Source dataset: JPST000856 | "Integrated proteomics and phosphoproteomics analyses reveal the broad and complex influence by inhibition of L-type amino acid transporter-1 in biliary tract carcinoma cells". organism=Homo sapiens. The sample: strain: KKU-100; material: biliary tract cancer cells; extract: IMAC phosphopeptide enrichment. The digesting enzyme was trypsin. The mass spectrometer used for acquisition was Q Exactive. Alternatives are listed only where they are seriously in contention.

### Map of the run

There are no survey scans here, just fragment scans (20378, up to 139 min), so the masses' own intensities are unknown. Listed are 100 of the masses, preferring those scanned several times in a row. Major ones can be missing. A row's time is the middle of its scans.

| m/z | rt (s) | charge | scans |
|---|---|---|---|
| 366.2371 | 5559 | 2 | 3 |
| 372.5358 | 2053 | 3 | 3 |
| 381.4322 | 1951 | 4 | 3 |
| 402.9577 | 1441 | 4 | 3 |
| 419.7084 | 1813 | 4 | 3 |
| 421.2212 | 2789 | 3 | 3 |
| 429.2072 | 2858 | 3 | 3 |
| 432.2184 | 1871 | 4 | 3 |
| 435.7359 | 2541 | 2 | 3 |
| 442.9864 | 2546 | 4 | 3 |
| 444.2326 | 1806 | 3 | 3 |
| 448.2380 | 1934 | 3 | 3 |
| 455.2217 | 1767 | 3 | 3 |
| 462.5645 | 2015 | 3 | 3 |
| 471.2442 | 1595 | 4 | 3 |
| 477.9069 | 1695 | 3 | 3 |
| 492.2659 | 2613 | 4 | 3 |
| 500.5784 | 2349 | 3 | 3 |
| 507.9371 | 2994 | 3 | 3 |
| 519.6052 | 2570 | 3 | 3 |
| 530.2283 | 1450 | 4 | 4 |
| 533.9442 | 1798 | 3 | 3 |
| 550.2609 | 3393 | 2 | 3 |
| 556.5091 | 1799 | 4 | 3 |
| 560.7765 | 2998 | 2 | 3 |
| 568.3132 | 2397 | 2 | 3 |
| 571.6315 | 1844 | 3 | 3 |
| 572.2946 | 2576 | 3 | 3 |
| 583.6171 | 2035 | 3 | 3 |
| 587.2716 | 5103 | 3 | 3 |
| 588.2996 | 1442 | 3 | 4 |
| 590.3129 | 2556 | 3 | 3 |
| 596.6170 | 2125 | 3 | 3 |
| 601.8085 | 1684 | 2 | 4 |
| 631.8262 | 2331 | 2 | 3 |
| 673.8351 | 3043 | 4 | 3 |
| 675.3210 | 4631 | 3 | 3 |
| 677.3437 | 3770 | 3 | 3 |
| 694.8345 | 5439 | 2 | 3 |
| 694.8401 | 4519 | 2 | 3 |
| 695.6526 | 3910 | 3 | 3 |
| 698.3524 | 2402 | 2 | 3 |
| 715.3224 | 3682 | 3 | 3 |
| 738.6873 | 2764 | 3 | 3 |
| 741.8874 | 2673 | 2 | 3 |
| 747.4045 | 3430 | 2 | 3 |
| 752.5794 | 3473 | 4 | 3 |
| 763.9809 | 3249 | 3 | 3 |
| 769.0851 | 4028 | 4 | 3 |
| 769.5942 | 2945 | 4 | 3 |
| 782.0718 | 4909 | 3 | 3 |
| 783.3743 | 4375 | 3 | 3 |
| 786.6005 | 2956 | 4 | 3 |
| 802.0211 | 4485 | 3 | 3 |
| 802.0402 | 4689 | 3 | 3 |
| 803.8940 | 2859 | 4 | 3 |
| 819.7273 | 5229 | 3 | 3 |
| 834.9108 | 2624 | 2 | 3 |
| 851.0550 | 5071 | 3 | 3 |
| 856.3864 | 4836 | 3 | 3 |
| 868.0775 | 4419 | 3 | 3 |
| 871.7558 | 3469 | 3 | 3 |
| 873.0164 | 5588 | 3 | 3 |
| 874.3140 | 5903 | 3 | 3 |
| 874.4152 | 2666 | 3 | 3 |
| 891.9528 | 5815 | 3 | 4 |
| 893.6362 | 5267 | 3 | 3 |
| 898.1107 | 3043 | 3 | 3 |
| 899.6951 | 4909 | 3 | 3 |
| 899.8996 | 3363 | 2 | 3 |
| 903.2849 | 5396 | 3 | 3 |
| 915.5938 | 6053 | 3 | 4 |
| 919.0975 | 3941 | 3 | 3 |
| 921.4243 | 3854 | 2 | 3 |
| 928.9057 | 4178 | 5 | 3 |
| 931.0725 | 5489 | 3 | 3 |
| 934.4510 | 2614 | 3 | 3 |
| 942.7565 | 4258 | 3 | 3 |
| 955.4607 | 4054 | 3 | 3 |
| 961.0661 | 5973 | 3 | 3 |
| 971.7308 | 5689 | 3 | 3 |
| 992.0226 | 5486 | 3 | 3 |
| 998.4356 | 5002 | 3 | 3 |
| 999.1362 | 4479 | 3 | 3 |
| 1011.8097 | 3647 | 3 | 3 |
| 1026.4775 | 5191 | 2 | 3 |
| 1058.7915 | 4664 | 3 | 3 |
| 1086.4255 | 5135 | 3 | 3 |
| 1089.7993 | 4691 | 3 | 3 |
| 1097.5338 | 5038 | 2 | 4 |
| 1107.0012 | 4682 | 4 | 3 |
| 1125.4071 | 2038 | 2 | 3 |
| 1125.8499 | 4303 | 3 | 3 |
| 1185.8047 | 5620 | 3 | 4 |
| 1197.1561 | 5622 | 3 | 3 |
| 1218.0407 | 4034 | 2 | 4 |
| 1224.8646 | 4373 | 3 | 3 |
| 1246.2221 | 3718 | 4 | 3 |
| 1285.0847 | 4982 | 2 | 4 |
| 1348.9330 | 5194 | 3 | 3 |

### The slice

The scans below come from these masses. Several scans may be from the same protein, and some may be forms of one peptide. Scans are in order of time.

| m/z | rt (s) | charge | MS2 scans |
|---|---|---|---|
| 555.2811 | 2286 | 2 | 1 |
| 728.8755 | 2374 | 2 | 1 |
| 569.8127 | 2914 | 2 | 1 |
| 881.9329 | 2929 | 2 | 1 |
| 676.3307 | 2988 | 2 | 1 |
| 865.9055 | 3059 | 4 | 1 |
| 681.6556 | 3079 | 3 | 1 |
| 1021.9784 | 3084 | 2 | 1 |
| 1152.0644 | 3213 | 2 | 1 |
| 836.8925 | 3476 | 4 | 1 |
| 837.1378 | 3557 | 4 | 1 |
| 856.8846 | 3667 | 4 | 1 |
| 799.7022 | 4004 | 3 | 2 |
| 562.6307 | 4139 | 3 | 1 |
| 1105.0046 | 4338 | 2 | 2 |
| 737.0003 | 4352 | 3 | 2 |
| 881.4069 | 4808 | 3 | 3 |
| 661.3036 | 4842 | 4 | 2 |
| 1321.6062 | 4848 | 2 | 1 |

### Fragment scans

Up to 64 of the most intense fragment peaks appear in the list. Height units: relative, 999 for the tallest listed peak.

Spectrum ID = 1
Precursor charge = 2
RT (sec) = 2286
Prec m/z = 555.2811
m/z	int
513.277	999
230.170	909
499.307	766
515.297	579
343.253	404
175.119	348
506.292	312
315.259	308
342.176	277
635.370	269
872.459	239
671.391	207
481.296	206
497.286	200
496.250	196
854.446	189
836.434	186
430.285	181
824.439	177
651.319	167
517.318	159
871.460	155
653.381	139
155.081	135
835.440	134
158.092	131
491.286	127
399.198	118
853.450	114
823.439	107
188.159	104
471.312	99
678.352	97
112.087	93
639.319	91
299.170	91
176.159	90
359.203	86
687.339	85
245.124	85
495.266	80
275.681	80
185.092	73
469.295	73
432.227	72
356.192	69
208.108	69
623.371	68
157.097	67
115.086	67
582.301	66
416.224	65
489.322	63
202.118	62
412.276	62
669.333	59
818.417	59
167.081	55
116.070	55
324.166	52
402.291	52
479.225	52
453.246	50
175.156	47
Peptide: [+229.1629]-LSS[+79.9663]PGPSR (prob. 99%)
Labelled peaks: y1 +R = 175.12, y3 +PS = 359.20, y4 +G = 416.22, y5 +P = 513.28, b1 +[+229.1629]-L = 343.25, b2 +S = 430.29, y1-NH3 = 158.09, y2-NH3 = 245.12, y3-NH3 = 342.18, y4-NH3 = 399.20, y5-H2O = 495.27, y5-NH3 = 496.25, y6-H3PO4 = 582.30, y7-H3PO4 = 669.33, b2-H2O = 412.28, b3-H3PO4 = 499.31, b5-H3PO4 = 653.38, a1 = 315.26, a2 = 402.29, precursor-H3PO4^2+ = 506.29, int. PG = 155.08, int. PS-CO = 157.10, int. PS-H2O = 167.08, int. PS = 185.09, R-NH3 immonium = 112.09, tag ion = 230.17

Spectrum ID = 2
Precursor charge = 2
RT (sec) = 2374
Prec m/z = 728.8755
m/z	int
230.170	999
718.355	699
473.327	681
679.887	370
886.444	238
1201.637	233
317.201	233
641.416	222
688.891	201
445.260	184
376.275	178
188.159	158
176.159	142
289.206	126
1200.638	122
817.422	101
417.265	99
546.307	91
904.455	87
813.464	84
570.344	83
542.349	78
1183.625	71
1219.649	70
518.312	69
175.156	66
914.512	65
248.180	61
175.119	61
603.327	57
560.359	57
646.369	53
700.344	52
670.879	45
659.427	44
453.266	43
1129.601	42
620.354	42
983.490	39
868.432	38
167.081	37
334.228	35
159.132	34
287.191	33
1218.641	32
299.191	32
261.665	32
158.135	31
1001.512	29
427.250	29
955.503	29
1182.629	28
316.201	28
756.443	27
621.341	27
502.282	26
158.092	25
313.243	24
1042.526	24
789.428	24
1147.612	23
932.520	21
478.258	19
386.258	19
Peptide: [+229.1629]-SQTGDVS[+79.9663]PK[+229.1629] (prob. 99%)
Labelled peaks: y1 +K[+229.1629] = 376.28, y2 +P = 473.33, b1 +[+229.1629]-S = 317.20, b2 +Q = 445.26, b3 +T = 546.31, b4 +G = 603.33, b5 +D = 718.36, b6 +V = 817.42, y3-H3PO4 = 542.35, y4-H3PO4 = 641.42, y5-H3PO4 = 756.44, y6-H3PO4 = 813.46, y7-H3PO4 = 914.51, b2-H2O = 427.25, b5-H2O = 700.34, b7-H3PO4 = 886.44, b8-H3PO4 = 983.49, a1 = 289.21, a2 = 417.27, a3 = 518.31, a6 = 789.43, precursor-H3PO4^2+ = 679.89, tag ion = 230.17

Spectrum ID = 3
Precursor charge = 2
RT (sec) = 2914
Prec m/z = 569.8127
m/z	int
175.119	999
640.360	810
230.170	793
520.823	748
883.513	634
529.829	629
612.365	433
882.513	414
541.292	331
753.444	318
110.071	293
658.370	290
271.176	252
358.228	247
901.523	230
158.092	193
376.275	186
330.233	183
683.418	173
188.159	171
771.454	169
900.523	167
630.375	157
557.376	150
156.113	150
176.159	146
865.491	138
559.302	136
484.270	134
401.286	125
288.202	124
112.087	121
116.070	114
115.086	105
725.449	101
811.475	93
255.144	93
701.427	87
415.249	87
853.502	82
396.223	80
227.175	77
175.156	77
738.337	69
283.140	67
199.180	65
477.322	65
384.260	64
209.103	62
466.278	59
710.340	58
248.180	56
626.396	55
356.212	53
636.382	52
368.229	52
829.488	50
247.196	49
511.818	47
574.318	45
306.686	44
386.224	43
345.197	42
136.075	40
Peptide: [+229.1629]-QGS[+79.9663]GVILR (prob. 99%)
Labelled peaks: y1 +R = 175.12, y2 +L = 288.20, y3 +I = 401.29, y5 +GV = 557.38, b1 +[+229.1629]-Q = 358.23, b2 +G = 415.25, b5 +S[+79.9663]GV = 738.34, y1-NH3 = 158.09, y2-NH3 = 271.18, y3-NH3 = 384.26, y6-H3PO4 = 626.40, y7-H3PO4 = 683.42, b3-H3PO4 = 484.27, b4-H3PO4 = 541.29, b5-H3PO4 = 640.36, b6-H3PO4 = 753.44, a1 = 330.23, a5 = 710.34, precursor-H3PO4^2+ = 520.82, int. IL-CO = 199.18, int. IL = 227.18, R-NH3 immonium = 112.09, tag ion = 230.17

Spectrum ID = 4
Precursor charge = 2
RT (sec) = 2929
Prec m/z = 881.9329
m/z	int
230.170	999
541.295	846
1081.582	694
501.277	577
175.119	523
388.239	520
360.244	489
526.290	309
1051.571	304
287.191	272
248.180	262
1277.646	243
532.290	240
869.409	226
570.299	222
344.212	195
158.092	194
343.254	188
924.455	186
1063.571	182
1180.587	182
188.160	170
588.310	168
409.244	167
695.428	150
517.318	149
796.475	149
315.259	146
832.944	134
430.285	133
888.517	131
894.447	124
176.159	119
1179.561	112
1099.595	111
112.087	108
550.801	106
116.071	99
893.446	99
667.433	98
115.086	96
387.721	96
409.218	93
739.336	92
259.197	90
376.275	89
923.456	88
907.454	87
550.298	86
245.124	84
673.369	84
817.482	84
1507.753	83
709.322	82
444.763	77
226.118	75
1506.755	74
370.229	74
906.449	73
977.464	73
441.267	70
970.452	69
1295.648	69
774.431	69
Peptide: [+229.1629]-GTPPLTPSDS[+79.9663]PQTR (prob. 55%); else [+229.1629]-GTPPLTPS[+79.9663]DSPQTR (prob. 40%)
Same sequence; the site is what is uncertain.
Labelled peaks (top candidate): y1 +R = 175.12, y4 +PQT = 501.28, b1 +[+229.1629]-G = 287.19, b2 +T = 388.24, b5 +PPL = 695.43, b6 +T = 796.48, y1-NH3 = 158.09, y5-H3PO4 = 570.30, y8-H3PO4 = 869.41, y9-H3PO4 = 970.45, y11-H3PO4 = 1180.59, y12-H3PO4 = 1277.65, b2-H2O = 370.23, a1 = 259.20, a2 = 360.24, a5 = 667.43, precursor-H3PO4^2+ = 832.94, int. TPPL = 409.24, R-NH3 immonium = 112.09, tag ion = 230.17

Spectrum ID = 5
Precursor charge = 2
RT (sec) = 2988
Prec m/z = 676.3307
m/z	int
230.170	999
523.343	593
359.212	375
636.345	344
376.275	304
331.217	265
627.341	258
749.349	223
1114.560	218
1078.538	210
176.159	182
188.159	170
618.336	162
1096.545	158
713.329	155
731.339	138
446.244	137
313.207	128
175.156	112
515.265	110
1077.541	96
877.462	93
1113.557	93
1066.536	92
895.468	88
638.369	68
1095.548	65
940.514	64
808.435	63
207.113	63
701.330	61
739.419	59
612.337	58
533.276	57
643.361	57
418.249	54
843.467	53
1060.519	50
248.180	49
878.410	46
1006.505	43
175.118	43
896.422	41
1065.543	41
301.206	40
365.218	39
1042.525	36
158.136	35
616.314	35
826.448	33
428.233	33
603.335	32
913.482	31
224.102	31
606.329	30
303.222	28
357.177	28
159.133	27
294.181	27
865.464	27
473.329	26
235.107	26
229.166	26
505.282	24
Peptide: [+229.1629]-ESS[+79.9663]TDFK[+229.1629] (prob. 50%); else [+229.1629]-ESST[+79.9663]DFK[+229.1629] (prob. 45%)
Same sequence; the site is what is uncertain.
Labelled peaks (top candidate): y1 +K[+229.1629] = 376.28, y2 +F = 523.34, y3 +D = 638.37, y4 +T = 739.42, b1 +[+229.1629]-E = 359.21, b2 +S = 446.24, y5-H3PO4 = 808.44, y6-H3PO4 = 895.47, b2-H2O = 428.23, b3-H3PO4 = 515.27, b4-H3PO4 = 616.31, b5-H3PO4 = 731.34, b6-H3PO4 = 878.41, a1 = 331.22, a2 = 418.25, precursor-H3PO4^2+ = 627.34, tag ion = 230.17

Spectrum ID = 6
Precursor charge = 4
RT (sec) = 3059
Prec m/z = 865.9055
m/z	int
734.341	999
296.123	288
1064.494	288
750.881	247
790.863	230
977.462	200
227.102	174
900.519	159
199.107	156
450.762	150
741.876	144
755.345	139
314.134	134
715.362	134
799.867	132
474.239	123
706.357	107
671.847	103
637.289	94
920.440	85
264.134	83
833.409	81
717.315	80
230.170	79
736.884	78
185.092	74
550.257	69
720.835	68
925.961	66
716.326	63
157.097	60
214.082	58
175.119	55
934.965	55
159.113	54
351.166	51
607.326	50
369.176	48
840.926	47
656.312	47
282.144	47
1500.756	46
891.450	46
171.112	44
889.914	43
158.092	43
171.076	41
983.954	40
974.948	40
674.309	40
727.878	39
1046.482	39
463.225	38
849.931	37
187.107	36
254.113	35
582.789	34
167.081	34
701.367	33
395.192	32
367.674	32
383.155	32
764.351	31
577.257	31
Peptide: [+229.1629]-EDK[+229.1629]S[+79.9663]PSEESAPTTSPESVSGSVPSSGSSGR (prob. 98%)
Labelled peaks: y1 +R = 175.12, y5 = 463.23, y6 +S = 550.26, y7 +S = 637.29, y8 +P = 734.34, y8^2+ = 367.67, y9 +V = 833.41, y10 +S = 920.44, y11 +G = 977.46, y12 +S = 1064.49, b2 +[+229.1629]-ED = 474.24, b7^2+ = 656.31, b8^2+ +E = 720.84, b9^2+ +S = 764.35, b10^2+ +A = 799.87, y1-NH3 = 158.09, y8-H2O = 716.33, y8-NH3 = 717.32, y12-H2O = 1046.48, b4-H3PO4 = 900.52, b4-H3PO4^2+ = 450.76, b6-H2O^2+ = 582.79, b7-H3PO4^2+ = 607.33, b8-H3PO4^2+ = 671.85, b9-H3PO4^2+ = 715.36, b9-H2O^2+ = 755.35, b10-H3PO4 = 1500.76, b10-H3PO4^2+ = 750.88, b10-H2O^2+ = 790.86, b12-H3PO4^2+ = 849.93, b12-H2O^2+ = 889.91, b14-H2O^2+ = 983.95, int. PS-CO = 157.10, int. SV-CO = 159.11, int. PS-H2O = 167.08, int. PT-CO = 171.11, int. PS = 185.09, int. SV = 187.11, int. PT = 199.11, int. PE = 227.10, int. PSE-H2O = 296.12, int. PSE = 314.13, tag ion = 230.17

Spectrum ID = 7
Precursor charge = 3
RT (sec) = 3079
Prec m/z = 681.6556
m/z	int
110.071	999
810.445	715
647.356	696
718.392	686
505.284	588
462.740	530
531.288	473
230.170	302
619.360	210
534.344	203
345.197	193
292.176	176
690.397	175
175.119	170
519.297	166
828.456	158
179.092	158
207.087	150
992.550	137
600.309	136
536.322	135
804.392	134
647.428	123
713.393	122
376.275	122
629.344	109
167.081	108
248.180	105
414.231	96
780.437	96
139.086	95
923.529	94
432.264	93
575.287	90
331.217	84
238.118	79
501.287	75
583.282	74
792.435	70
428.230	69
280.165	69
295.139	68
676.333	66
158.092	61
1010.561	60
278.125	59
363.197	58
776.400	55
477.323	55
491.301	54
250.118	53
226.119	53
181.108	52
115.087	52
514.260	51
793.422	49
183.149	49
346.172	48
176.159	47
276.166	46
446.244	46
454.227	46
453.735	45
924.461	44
Peptide: [+229.1629]-TTSQAHS[+79.9663]LPLS[+79.9663]PASTR (prob. 99%)
Labelled peaks: y1 +R = 175.12, y2 +T = 276.17, y3 +S = 363.20, y5 +PA = 531.29, b1 +[+229.1629]-T = 331.22, b2 +T = 432.26, b3 +S = 519.30, b4 +Q = 647.36, b5 +A = 718.39, b6^2+ +H = 428.23, y1-NH3 = 158.09, y3-NH3 = 346.17, y5-NH3 = 514.26, y6-H3PO4 = 600.31, y7-H3PO4 = 713.39, y8-H3PO4 = 810.45, y9-H3PO4 = 923.53, b3-H2O = 501.29, b4-H2O = 629.34, b7-H3PO4^2+ = 462.74, a3 = 491.30, a4 = 619.36, a5 = 690.40, H immonium = 110.07, tag ion = 230.17

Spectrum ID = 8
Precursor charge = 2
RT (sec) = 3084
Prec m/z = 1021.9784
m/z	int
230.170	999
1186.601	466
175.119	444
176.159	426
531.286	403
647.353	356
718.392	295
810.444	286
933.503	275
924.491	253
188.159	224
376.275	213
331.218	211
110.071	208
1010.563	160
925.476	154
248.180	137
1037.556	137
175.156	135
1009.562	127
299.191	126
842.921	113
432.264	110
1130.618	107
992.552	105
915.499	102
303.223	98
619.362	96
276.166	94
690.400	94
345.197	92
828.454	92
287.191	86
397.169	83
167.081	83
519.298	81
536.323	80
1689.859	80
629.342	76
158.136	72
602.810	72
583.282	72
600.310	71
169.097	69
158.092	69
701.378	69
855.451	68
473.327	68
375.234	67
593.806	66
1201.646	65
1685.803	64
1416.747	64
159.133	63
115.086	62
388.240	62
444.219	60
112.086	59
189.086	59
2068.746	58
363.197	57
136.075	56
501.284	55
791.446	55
Same neutral mass as scan 7, at another charge and at about the same time. The peaks in common include that scan's b2, b3, b4, b5, y1, y2, y3 and y5.
Peptide: [+229.1629]-TTSQAHS[+79.9663]LPLS[+79.9663]PASTR (prob. 99%)
Labelled peaks: y1 +R = 175.12, y2 +T = 276.17, y3 +S = 363.20, y5 +PA = 531.29, b1 +[+229.1629]-T = 331.22, b2 +T = 432.26, b3 +S = 519.30, b4 +Q = 647.35, b5 +A = 718.39, b6 +H = 855.45, y1-NH3 = 158.09, y6-H3PO4 = 600.31, y8-H3PO4 = 810.44, b3-H2O = 501.28, b4-H2O = 629.34, b8-H3PO4 = 1037.56, a1 = 303.22, a4 = 619.36, a5 = 690.40, H immonium = 110.07, R-NH3 immonium = 112.09, tag ion = 230.17

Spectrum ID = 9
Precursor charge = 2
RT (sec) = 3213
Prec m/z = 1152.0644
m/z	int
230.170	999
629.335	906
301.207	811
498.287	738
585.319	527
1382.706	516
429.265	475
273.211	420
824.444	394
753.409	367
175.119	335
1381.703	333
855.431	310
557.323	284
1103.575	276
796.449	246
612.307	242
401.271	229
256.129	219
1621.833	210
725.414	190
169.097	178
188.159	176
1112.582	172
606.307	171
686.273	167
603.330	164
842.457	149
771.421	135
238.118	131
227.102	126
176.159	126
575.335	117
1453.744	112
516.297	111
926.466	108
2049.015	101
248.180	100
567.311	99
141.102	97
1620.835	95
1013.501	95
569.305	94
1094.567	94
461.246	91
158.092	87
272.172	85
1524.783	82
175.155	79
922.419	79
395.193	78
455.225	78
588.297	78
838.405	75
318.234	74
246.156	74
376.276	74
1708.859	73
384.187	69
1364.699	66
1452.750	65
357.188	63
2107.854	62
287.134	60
Peptide: [+229.1629]-AQSS[+79.9663]PAAPASLSAPEPASQAR (prob. 95%)
Labelled peaks: y1 +R = 175.12, y2 +A = 246.16, y4 +SQ = 461.25, y6 +PA = 629.34, y8 +PE = 855.43, y9 +A = 926.47, y10 +S = 1013.50, y14 = 1381.70, y15 +A = 1452.75, y17 +PA = 1620.84, b1 +[+229.1629]-A = 301.21, b2 +Q = 429.27, b3 +S = 516.30, b7 = 922.42, y1-NH3 = 158.09, y3-NH3 = 357.19, y6-NH3 = 612.31, y8-NH3 = 838.41, b3-H2O = 498.29, b4-H3PO4 = 585.32, b6-H3PO4 = 753.41, b7-H3PO4 = 824.44, a1 = 273.21, a2 = 401.27, int. PA-CO = 141.10, int. PA = 169.10, int. PE = 227.10, int. PAS-H2O = 238.12, int. PAS = 256.13, int. ASQ = 287.13, int. PASQ = 384.19, int. APEP = 395.19, int. PASQA = 455.23, tag ion = 230.17, y14 13C = 1382.71, y15 13C = 1453.74

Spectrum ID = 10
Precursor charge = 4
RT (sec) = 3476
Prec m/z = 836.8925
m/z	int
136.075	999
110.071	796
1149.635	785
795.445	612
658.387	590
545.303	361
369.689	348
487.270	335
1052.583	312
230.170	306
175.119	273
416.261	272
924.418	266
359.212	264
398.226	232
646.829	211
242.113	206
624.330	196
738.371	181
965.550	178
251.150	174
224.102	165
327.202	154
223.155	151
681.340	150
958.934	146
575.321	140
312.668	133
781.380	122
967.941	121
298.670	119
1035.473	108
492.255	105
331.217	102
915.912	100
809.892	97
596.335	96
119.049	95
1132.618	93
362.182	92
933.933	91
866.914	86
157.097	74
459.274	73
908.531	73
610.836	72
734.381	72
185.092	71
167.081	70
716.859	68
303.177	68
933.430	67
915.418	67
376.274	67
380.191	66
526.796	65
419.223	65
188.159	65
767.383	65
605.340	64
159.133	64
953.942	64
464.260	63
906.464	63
Peptide: [+229.1629]-EQHNVSPRDS[+79.9663]AEGNDSYPSGIHLELQR (prob. 85%); else [+229.1629]-EQHNVS[+79.9663]PRDSAEGNDSYPSGIHLELQR (prob. 15%)
Same sequence; the site is what is uncertain.
Labelled peaks (top candidate): y1 +R = 175.12, y2 +Q = 303.18, y3 +L = 416.26, y4 +E = 545.30, y5 +L = 658.39, y6 +H = 795.45, y6^2+ = 398.23, y7 +I = 908.53, y8 +G = 965.55, y9 +S = 1052.58, y9^2+ = 526.80, y10 +P = 1149.64, y10^2+ = 575.32, b1 +[+229.1629]-E = 359.21, b2 +Q = 487.27, b3 +H = 624.33, b3^2+ = 312.67, b4 +N = 738.37, b4^2+ = 369.69, b5^2+ +V = 419.22, b9^2+ = 646.83, y10-NH3 = 1132.62, y19-H3PO4^2+ = 1035.47, b6-H2O = 906.46, b10-H3PO4^2+ = 681.34, b11-H3PO4^2+ = 716.86, b12-H3PO4^2+ = 781.38, b13-H3PO4^2+ = 809.89, b14-H3PO4^2+ = 866.91, b15-H3PO4^2+ = 924.42, b16-H3PO4^2+ = 967.94, a1 = 331.22, a2 = 459.27, a3 = 596.34, int. SP-CO = 157.10, int. SP-H2O = 167.08, int. SP = 185.09, int. IH-CO = 223.16, int. PSG-H2O = 224.10, int. PSG = 242.11, int. IH = 251.15, int. HLE-H2O = 362.18, int. HLE = 380.19, int. PSGIH = 492.26, int. PSGIHL = 605.34, H immonium = 110.07, Y immonium = 136.08, tag ion = 230.17

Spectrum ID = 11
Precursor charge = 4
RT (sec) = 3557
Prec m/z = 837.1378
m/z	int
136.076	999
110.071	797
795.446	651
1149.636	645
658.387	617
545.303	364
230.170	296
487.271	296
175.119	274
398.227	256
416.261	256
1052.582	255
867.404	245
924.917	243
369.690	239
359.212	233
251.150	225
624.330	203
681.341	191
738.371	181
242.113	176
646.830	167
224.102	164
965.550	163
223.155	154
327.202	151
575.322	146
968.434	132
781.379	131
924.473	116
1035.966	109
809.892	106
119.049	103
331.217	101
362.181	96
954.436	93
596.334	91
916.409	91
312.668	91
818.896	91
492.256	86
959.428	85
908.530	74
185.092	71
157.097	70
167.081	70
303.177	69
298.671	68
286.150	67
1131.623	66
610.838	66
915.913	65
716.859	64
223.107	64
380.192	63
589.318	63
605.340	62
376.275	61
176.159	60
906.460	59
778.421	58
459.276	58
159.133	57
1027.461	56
Against scan 10, the neutral mass is about 0.98 Da heavier. The peaks in common include that scan's y5, y6, y6^2+, y7, y8, y9, y10 and y10^2+.
Peptide: [+229.1629]-EQHNVSPRDS[+79.9663]AEGN[+0.9840]DSYPSGIHLELQR (prob. 90%)
Labelled peaks: y1 +R = 175.12, y2 +Q = 303.18, y3 +L = 416.26, y4 +E = 545.30, y5 +L = 658.39, y6 +H = 795.45, y6^2+ = 398.23, y7 +I = 908.53, y8 +G = 965.55, y9 +S = 1052.58, y10 +P = 1149.64, y10^2+ = 575.32, b1 +[+229.1629]-E = 359.21, b2 +Q = 487.27, b3 +H = 624.33, b3^2+ = 312.67, b4 +N = 738.37, b4^2+ = 369.69, b6 +VS = 924.47, b8^2+ +PR = 589.32, b9^2+ +D = 646.83, y2-NH3 = 286.15, y6-NH3 = 778.42, y10-H2O = 1131.62, y19-H3PO4^2+ = 1035.97, b6-H2O = 906.46, b10-H3PO4^2+ = 681.34, b11-H3PO4^2+ = 716.86, b12-H3PO4^2+ = 781.38, b13-H3PO4^2+ = 809.89, b14-H3PO4^2+ = 867.40, b15-H3PO4^2+ = 924.92, b16-H3PO4^2+ = 968.43, a1 = 331.22, a2 = 459.28, a3 = 596.33, int. SP-CO = 157.10, int. SP-H2O = 167.08, int. SP = 185.09, int. IH-CO = 223.16, int. PSG-H2O = 224.10, int. PSG = 242.11, int. IH = 251.15, int. HLE-H2O = 362.18, int. HLE = 380.19, int. PSGIH = 492.26, int. PSGIHL = 605.34, H immonium = 110.07, Y immonium = 136.08, tag ion = 230.17

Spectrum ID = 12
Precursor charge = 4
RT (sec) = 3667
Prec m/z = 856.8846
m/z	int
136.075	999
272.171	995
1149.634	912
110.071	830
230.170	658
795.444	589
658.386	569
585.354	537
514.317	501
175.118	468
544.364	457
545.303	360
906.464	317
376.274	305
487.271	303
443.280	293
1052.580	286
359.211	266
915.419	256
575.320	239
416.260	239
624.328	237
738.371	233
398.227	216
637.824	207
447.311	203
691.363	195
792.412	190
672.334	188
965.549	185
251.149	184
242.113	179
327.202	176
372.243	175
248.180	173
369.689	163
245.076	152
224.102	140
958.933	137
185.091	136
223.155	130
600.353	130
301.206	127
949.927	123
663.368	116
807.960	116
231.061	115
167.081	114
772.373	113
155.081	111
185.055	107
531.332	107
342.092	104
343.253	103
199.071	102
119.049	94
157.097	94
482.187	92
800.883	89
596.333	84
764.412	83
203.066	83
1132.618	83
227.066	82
Compared with scan 10, the neutral mass is about 79.97 Da heavier. Recurring here: that scan's y4, y5, y6, y6^2+, y8, y9, y10 and y10^2+.
Peptide: [+229.1629]-EQHNVS[+79.9663]PRDSAEGNDS[+79.9663]YPSGIHLELQR (prob. 80%); else [+229.1629]-EQHNVS[+79.9663]PRDS[+79.9663]AEGNDSYPSGIHLELQR (prob. 10%); else [+229.1629]-EQHNVS[+79.9663]PRDSAEGNDSY[+79.9663]PSGIHLELQR (prob. 5%)
Same sequence; the site is what is uncertain.
Labelled peaks (top candidate): y1 +R = 175.12, y3 +LQ = 416.26, y4 +E = 545.30, y5 +L = 658.39, y6 +H = 795.44, y6^2+ = 398.23, y8 +GI = 965.55, y9 +S = 1052.58, y10 +P = 1149.63, y10^2+ = 575.32, b1 +[+229.1629]-E = 359.21, b2 +Q = 487.27, b3 +H = 624.33, b4 +N = 738.37, b4^2+ = 369.69, y10-NH3 = 1132.62, y12-H3PO4^2+ = 691.36, b6-H3PO4 = 906.46, b9-H3PO4^2+ = 637.82, a3 = 596.33, int. PS-CO = 157.10, int. PS-H2O = 167.08, int. DS-H2O = 185.06, int. PS = 185.09, int. DS = 203.07, int. IH-CO = 223.16, int. PSG-H2O = 224.10, int. PSG = 242.11, int. IH = 251.15, H immonium = 110.07, Y immonium = 136.08, tag ion = 230.17

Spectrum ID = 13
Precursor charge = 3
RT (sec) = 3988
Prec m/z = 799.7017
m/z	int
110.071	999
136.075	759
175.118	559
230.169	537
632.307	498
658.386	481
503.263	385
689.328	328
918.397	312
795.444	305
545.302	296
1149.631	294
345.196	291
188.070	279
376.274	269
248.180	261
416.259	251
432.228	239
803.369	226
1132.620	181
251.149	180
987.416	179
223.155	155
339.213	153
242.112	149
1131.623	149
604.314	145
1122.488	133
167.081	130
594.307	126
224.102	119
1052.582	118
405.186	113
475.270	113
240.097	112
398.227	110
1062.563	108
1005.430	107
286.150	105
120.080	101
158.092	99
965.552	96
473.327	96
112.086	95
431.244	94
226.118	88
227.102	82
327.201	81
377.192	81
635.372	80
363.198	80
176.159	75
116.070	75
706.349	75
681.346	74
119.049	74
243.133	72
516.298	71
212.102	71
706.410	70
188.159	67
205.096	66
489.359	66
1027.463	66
Against scan 10, this peptide measures about 947.46 Da lighter. The peaks in common include scan 10's y3, y4, y5, y6, y6^2+, y8, y9 and y10.
Peptide: [+229.1629]-DSAEGNDSY[+79.9663]PSGIHLELQR (prob. 65%); else [+229.1629]-DSAEGNDS[+79.9663]YPSGIHLELQR (prob. 30%)
Same sequence; the site is what is uncertain.
Labelled peaks (top candidate): y1 +R = 175.12, y3 +LQ = 416.26, y4 +E = 545.30, y5 +L = 658.39, y6 +H = 795.44, y6^2+ = 398.23, y8 +GI = 965.55, y9 +S = 1052.58, y10 +P = 1149.63, b1 +[+229.1629]-D = 345.20, b2 +S = 432.23, b3 +A = 503.26, b4 +E = 632.31, b5 +G = 689.33, b6 +N = 803.37, b7 +D = 918.40, b8 +S = 1005.43, y1-NH3 = 158.09, y2-NH3 = 286.15, y10-H2O = 1131.62, b8-H2O = 987.42, a3 = 475.27, a4 = 604.31, int. IH-CO = 223.16, int. PSG-H2O = 224.10, int. PSG = 242.11, int. LE = 243.13, int. IH = 251.15, H immonium = 110.07, R-NH3 immonium = 112.09, Y immonium = 136.08, tag ion = 230.17, y10-H2O 13C = 1132.62

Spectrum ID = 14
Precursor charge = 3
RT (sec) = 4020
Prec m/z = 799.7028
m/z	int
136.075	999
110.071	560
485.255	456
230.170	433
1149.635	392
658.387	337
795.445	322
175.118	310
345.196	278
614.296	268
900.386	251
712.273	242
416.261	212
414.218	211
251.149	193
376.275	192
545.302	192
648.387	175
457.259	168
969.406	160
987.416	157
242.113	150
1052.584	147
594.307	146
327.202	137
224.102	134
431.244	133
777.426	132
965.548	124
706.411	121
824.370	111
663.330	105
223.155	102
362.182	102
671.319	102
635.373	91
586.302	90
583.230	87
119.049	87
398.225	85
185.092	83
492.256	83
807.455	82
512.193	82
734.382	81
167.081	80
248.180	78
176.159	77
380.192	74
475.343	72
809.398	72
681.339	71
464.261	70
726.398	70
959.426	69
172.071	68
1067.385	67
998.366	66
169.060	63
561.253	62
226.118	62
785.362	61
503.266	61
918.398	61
Compared with scan 10, this peptide measures about 947.45 Da lighter. The peaks in common include that scan's y3, y4, y5, y6, y6^2+, y8, y9 and y10.
Peptide: [+229.1629]-DS[+79.9663]AEGNDSYPSGIHLELQR (prob. 99%)
Labelled peaks: y1 +R = 175.12, y3 +LQ = 416.26, y4 +E = 545.30, y5 +L = 658.39, y6 +H = 795.45, y6^2+ = 398.23, y8 +GI = 965.55, y9 +S = 1052.58, y10 +P = 1149.64, b1 +[+229.1629]-D = 345.20, b2 +S[+79.9663] = 512.19, b3 +A = 583.23, b4 +E = 712.27, b7 +GND = 998.37, b2-H3PO4 = 414.22, b3-H3PO4 = 485.26, b4-H3PO4 = 614.30, b5-H3PO4 = 671.32, b6-H3PO4 = 785.36, b7-H3PO4 = 900.39, b8-H3PO4 = 987.42, b8-H2O = 1067.39, int. PS-H2O = 167.08, int. GN = 172.07, int. PS = 185.09, int. IH-CO = 223.16, int. PSG-H2O = 224.10, int. PSG = 242.11, int. IH = 251.15, int. HLE-H2O = 362.18, int. HLE = 380.19, int. PSGIH = 492.26, H immonium = 110.07, Y immonium = 136.08, tag ion = 230.17

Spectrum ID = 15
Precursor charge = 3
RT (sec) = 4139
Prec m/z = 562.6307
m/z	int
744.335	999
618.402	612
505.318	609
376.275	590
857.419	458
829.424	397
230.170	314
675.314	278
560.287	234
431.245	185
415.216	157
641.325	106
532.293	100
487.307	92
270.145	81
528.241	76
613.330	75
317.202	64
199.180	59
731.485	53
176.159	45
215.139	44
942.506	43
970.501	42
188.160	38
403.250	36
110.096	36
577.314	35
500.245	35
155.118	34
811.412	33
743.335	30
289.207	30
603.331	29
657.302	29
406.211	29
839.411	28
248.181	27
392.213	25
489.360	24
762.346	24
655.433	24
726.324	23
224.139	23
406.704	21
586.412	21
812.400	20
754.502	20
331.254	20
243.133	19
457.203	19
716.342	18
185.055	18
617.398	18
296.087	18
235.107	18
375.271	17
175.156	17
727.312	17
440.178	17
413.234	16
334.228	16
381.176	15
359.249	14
Peptide: [+229.1629]-SNEDS[+79.9663]LILEK[+229.1629] (prob. 99%)
Labelled peaks: y1 +K[+229.1629] = 376.28, y2 +E = 505.32, y3 +L = 618.40, y4 +I = 731.49, b1 +[+229.1629]-S = 317.20, b2 +N = 431.25, b3 +E = 560.29, b4 +D = 675.31, y1-NH3 = 359.25, y2-H2O = 487.31, b2-H2O = 413.23, b4-H2O = 657.30, b5-H3PO4 = 744.34, b6-H3PO4 = 857.42, b7-H3PO4 = 970.50, a1 = 289.21, a2 = 403.25, a3 = 532.29, int. LE-CO = 215.14, int. LE = 243.13, tag ion = 230.17

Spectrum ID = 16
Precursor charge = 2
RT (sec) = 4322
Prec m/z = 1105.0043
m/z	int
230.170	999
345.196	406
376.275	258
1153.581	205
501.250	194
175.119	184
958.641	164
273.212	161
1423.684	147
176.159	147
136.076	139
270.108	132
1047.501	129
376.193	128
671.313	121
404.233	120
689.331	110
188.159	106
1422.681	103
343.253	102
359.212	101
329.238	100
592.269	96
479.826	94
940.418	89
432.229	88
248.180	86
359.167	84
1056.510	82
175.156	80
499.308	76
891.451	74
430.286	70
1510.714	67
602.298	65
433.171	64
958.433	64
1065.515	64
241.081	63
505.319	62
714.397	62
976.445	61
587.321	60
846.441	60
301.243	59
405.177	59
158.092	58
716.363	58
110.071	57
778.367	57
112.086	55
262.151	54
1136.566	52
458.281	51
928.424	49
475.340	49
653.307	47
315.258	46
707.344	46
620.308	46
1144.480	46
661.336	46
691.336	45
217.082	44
Peptide: [+229.1629]-DSSTS[+79.9663]PGDYVLSVSENSR (prob. 85%)
Labelled peaks: y1 +R = 175.12, y2 +S = 262.15, y3 +N = 376.19, y5 +SE = 592.27, y6 +V = 691.34, y7 +S = 778.37, y8 +L = 891.45, y10 +YV = 1153.58, y13 +PGD = 1422.68, b1 +[+229.1629]-D = 345.20, b2 +S = 432.23, b4 +ST = 620.31, y1-NH3 = 158.09, y3-NH3 = 359.17, y10-NH3 = 1136.57, b3-H2O = 501.25, b4-H2O = 602.30, b5-H3PO4 = 689.33, b8-H3PO4 = 958.43, a2 = 404.23, int. PGD = 270.11, int. PGDY = 433.17, R-NH3 immonium = 112.09, Y immonium = 136.08, tag ion = 230.17, y13 13C = 1423.68

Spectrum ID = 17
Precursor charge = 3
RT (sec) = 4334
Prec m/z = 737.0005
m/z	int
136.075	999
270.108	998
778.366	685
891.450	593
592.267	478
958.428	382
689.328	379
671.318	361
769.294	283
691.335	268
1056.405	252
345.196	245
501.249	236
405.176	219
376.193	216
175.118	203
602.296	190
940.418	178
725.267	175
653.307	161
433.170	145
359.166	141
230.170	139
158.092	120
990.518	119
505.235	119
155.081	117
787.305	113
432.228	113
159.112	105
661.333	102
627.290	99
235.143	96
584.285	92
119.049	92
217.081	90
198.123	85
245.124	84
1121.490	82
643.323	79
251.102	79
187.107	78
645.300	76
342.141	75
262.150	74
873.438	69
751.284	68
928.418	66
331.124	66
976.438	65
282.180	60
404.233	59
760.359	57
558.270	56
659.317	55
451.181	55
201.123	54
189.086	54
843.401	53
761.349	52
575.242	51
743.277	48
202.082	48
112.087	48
The same neutral mass as scan 16, in a different charge state and at about the same time. A modification may sit on another residue here, which would move the fragments between the two sites. Shared peaks include scan 16's b2, y1, y2, y3, y5, y6, y7 and y8.
Peptide: [+229.1629]-DSS[+79.9663]TSPGDYVLSVSENSR (prob. 70%); else [+229.1629]-DSSTS[+79.9663]PGDYVLSVSENSR (prob. 15%); else [+229.1629]-DSST[+79.9663]SPGDYVLSVSENSR (prob. 10%)
Same sequence; the site is what is uncertain.
Labelled peaks (top candidate): y1 +R = 175.12, y2 +S = 262.15, y3 +N = 376.19, y4 +E = 505.24, y5 +S = 592.27, y6 +V = 691.34, y7 +S = 778.37, y8 +L = 891.45, y9 +V = 990.52, b1 +[+229.1629]-D = 345.20, b2 +S = 432.23, b5 +S[+79.9663]TS = 787.31, b8 +PGD = 1056.41, y1-NH3 = 158.09, y2-NH3 = 245.12, y3-NH3 = 359.17, y5-NH3 = 575.24, y7-H2O = 760.36, y8-H2O = 873.44, b3-H3PO4 = 501.25, b4-H3PO4 = 602.30, b5-H3PO4 = 689.33, b5-H2O = 769.29, b7-H3PO4 = 843.40, b8-H3PO4 = 958.43, b9-H3PO4 = 1121.49, a2 = 404.23, int. PG = 155.08, int. SV-CO = 159.11, int. SV = 187.11, int. TS = 189.09, int. LS = 201.12, int. NS = 202.08, int. SE = 217.08, int. PGD = 270.11, int. SEN = 331.12, int. PGDY = 433.17, R-NH3 immonium = 112.09, Y immonium = 136.08, tag ion = 230.17

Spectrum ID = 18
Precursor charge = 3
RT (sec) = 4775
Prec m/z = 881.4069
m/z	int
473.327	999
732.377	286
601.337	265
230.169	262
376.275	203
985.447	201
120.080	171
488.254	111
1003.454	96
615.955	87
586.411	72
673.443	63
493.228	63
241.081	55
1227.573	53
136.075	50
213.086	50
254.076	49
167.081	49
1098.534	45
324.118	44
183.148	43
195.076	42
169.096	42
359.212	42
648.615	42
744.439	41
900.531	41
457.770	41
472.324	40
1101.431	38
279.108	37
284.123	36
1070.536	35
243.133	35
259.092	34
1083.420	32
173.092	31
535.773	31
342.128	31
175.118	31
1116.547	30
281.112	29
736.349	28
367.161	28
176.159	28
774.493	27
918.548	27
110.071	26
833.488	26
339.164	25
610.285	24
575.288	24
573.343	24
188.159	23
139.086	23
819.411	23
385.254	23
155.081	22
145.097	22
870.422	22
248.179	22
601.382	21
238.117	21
Peptide: [+229.1629]-EELMSS[+79.9663]DLEET[+79.9663]AGSTSIPK[+229.1629] (prob. 50%); else [+229.1629]-EELMSS[+79.9663]DLEETAGS[+79.9663]TSIPK[+229.1629] (prob. 35%); else [+229.1629]-EELMS[+79.9663]SDLEET[+79.9663]AGSTSIPK[+229.1629] (prob. 5%)
Same sequence; the site is what is uncertain.
Labelled peaks (top candidate): y1 +K[+229.1629] = 376.28, y2 +P = 473.33, y3 +I = 586.41, y4 +S = 673.44, y5 +T = 774.49, y7 +GS = 918.55, b1 +[+229.1629]-E = 359.21, b2 +E = 488.25, b3 +L = 601.34, b4 +M = 732.38, b5 +S = 819.41, b7 +S[+79.9663]D = 1101.43, y7-H2O = 900.53, b7-H3PO4 = 1003.45, b7-H2O = 1083.42, b8-H3PO4 = 1116.55, a3 = 573.34, int. EE-H2O = 241.08, int. EL = 243.13, int. EE = 259.09, tag ion = 230.17

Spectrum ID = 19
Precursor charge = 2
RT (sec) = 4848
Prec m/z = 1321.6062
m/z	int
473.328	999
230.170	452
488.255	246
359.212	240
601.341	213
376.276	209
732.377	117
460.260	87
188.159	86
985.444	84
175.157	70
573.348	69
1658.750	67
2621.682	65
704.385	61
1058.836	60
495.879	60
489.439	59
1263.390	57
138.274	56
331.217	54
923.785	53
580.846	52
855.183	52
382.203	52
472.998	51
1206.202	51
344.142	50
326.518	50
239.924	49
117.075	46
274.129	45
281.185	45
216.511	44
Peptide: [+229.1629]-EELMSS[+79.9663]DLEETAGSTS[+79.9663]IPK[+229.1629] (prob. 10%); else [+229.1629]-EELMSS[+79.9663]DLEETAGS[+79.9663]TSIPK[+229.1629] (prob. 10%); else [+229.1629]-EELMSS[+79.9663]DLEETAGST[+79.9663]SIPK[+229.1629] (prob. 10%); else [+229.1629]-EELMS[+79.9663]SDLEETAGSTS[+79.9663]IPK[+229.1629] (prob. 10%)
Same sequence; the site is what is uncertain.
Labelled peaks (top candidate): y1 +K[+229.1629] = 376.28, y2 +P = 473.33, b1 +[+229.1629]-E = 359.21, b2 +E = 488.26, b3 +L = 601.34, b4 +M = 732.38, a1 = 331.22, a2 = 460.26, a3 = 573.35, a4 = 704.39, tag ion = 230.17

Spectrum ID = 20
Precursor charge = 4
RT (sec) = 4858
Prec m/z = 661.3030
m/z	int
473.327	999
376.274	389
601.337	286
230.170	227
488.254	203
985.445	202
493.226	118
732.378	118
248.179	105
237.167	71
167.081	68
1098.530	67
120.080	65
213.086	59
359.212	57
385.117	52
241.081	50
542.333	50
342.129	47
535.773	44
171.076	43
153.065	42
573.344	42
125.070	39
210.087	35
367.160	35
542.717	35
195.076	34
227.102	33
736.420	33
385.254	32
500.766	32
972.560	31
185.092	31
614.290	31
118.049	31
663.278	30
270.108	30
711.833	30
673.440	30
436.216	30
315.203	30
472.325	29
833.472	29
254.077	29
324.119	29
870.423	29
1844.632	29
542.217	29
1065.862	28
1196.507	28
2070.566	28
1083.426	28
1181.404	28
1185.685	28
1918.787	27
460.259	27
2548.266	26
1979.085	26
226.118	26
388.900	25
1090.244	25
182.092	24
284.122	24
Peptide: [+229.1629]-EELMS[+79.9663]S[+79.9663]DLEETAGSTSIPK[+229.1629] (prob. 99%)
Labelled peaks: y1 +K[+229.1629] = 376.27, y2 +P = 473.33, y2^2+ = 237.17, y4 +SI = 673.44, b1 +[+229.1629]-E = 359.21, b2 +E = 488.25, b3 +L = 601.34, b4 +M = 732.38, b7 +S[+79.9663]S[+79.9663]D = 1181.40, y8-NH3 = 972.56, b7-H3PO4 = 1083.43, b8-H3PO4 = 1196.51, a2 = 460.26, a3 = 573.34, tag ion = 230.17

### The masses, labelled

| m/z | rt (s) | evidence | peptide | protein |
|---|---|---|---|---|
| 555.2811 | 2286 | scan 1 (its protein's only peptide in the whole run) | [+229.1629]-LSS[+79.9663]PGPSR | TXNRD3 (rests on one peptide) |
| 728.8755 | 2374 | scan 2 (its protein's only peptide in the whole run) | [+229.1629]-SQTGDVS[+79.9663]PK[+229.1629] | ASAP1 (rests on one peptide) |
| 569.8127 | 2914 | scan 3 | [+229.1629]-QGS[+79.9663]GVILR | CRK |
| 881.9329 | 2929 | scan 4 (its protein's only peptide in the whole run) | [+229.1629]-GTPPLTPSDS[+79.9663]PQTR (site uncertain) | ZCCHC8 (rests on one peptide) |
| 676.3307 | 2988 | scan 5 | [+229.1629]-ESS[+79.9663]TDFK[+229.1629] (site uncertain) | SLC26A2 |
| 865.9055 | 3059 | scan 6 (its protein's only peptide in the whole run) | [+229.1629]-EDK[+229.1629]S[+79.9663]PSEESAPTTSPESVSGSVPSSGSSGR | RAD23A (rests on one peptide) |
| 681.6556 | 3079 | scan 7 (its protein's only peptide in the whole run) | [+229.1629]-TTSQAHS[+79.9663]LPLS[+79.9663]PASTR | NFKB1 (rests on one peptide) |
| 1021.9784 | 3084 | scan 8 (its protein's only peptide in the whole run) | [+229.1629]-TTSQAHS[+79.9663]LPLS[+79.9663]PASTR | NFKB1 (rests on one peptide) |
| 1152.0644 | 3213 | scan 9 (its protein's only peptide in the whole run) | [+229.1629]-AQSS[+79.9663]PAAPASLSAPEPASQAR | HDAC7 (rests on one peptide) |
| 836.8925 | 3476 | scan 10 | [+229.1629]-EQHNVSPRDS[+79.9663]AEGNDSYPSGIHLELQR (site uncertain) | SLC26A2 |
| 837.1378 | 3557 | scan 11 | [+229.1629]-EQHNVSPRDS[+79.9663]AEGN[+0.9840]DSYPSGIHLELQR | SLC26A2 |
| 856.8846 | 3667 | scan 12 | [+229.1629]-EQHNVS[+79.9663]PRDSAEGNDS[+79.9663]YPSGIHLELQR (site uncertain) | SLC26A2 |
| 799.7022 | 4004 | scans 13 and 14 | [+229.1629]-DS[+79.9663]AEGNDSYPSGIHLELQR | SLC26A2 |
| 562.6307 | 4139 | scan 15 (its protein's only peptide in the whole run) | [+229.1629]-SNEDS[+79.9663]LILEK[+229.1629] | PHF14 (rests on one peptide) |
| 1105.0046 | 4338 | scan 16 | [+229.1629]-DSSTS[+79.9663]PGDYVLSVSENSR | CRK |
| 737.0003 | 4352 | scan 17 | [+229.1629]-DSS[+79.9663]TSPGDYVLSVSENSR (site uncertain) | CRK |
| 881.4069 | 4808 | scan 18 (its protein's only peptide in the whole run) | [+229.1629]-EELMSS[+79.9663]DLEET[+79.9663]AGSTSIPK[+229.1629] (site uncertain) | NOP56 (rests on one peptide) |
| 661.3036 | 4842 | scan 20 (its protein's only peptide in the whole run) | [+229.1629]-EELMS[+79.9663]S[+79.9663]DLEETAGSTSIPK[+229.1629] | NOP56 (rests on one peptide) |
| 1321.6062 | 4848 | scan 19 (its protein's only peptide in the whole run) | [+229.1629]-EELMSS[+79.9663]DLEETAGSTS[+79.9663]IPK[+229.1629] (only a guess) | NOP56, if the peptide is right (rests on one peptide) |

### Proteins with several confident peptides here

- Scans 3, 16 and 17: 2 peptides of Adapter molecule crk (CRK, P46108). These scans cover residues 39-56 and 123-130 of its 304 residues.
- Scans 5, 10, 11, 12, 13 and 14: 3 peptides of Sulfate transporter (SLC26A2, P50443). These scans cover residues 7-40 of its 739 residues.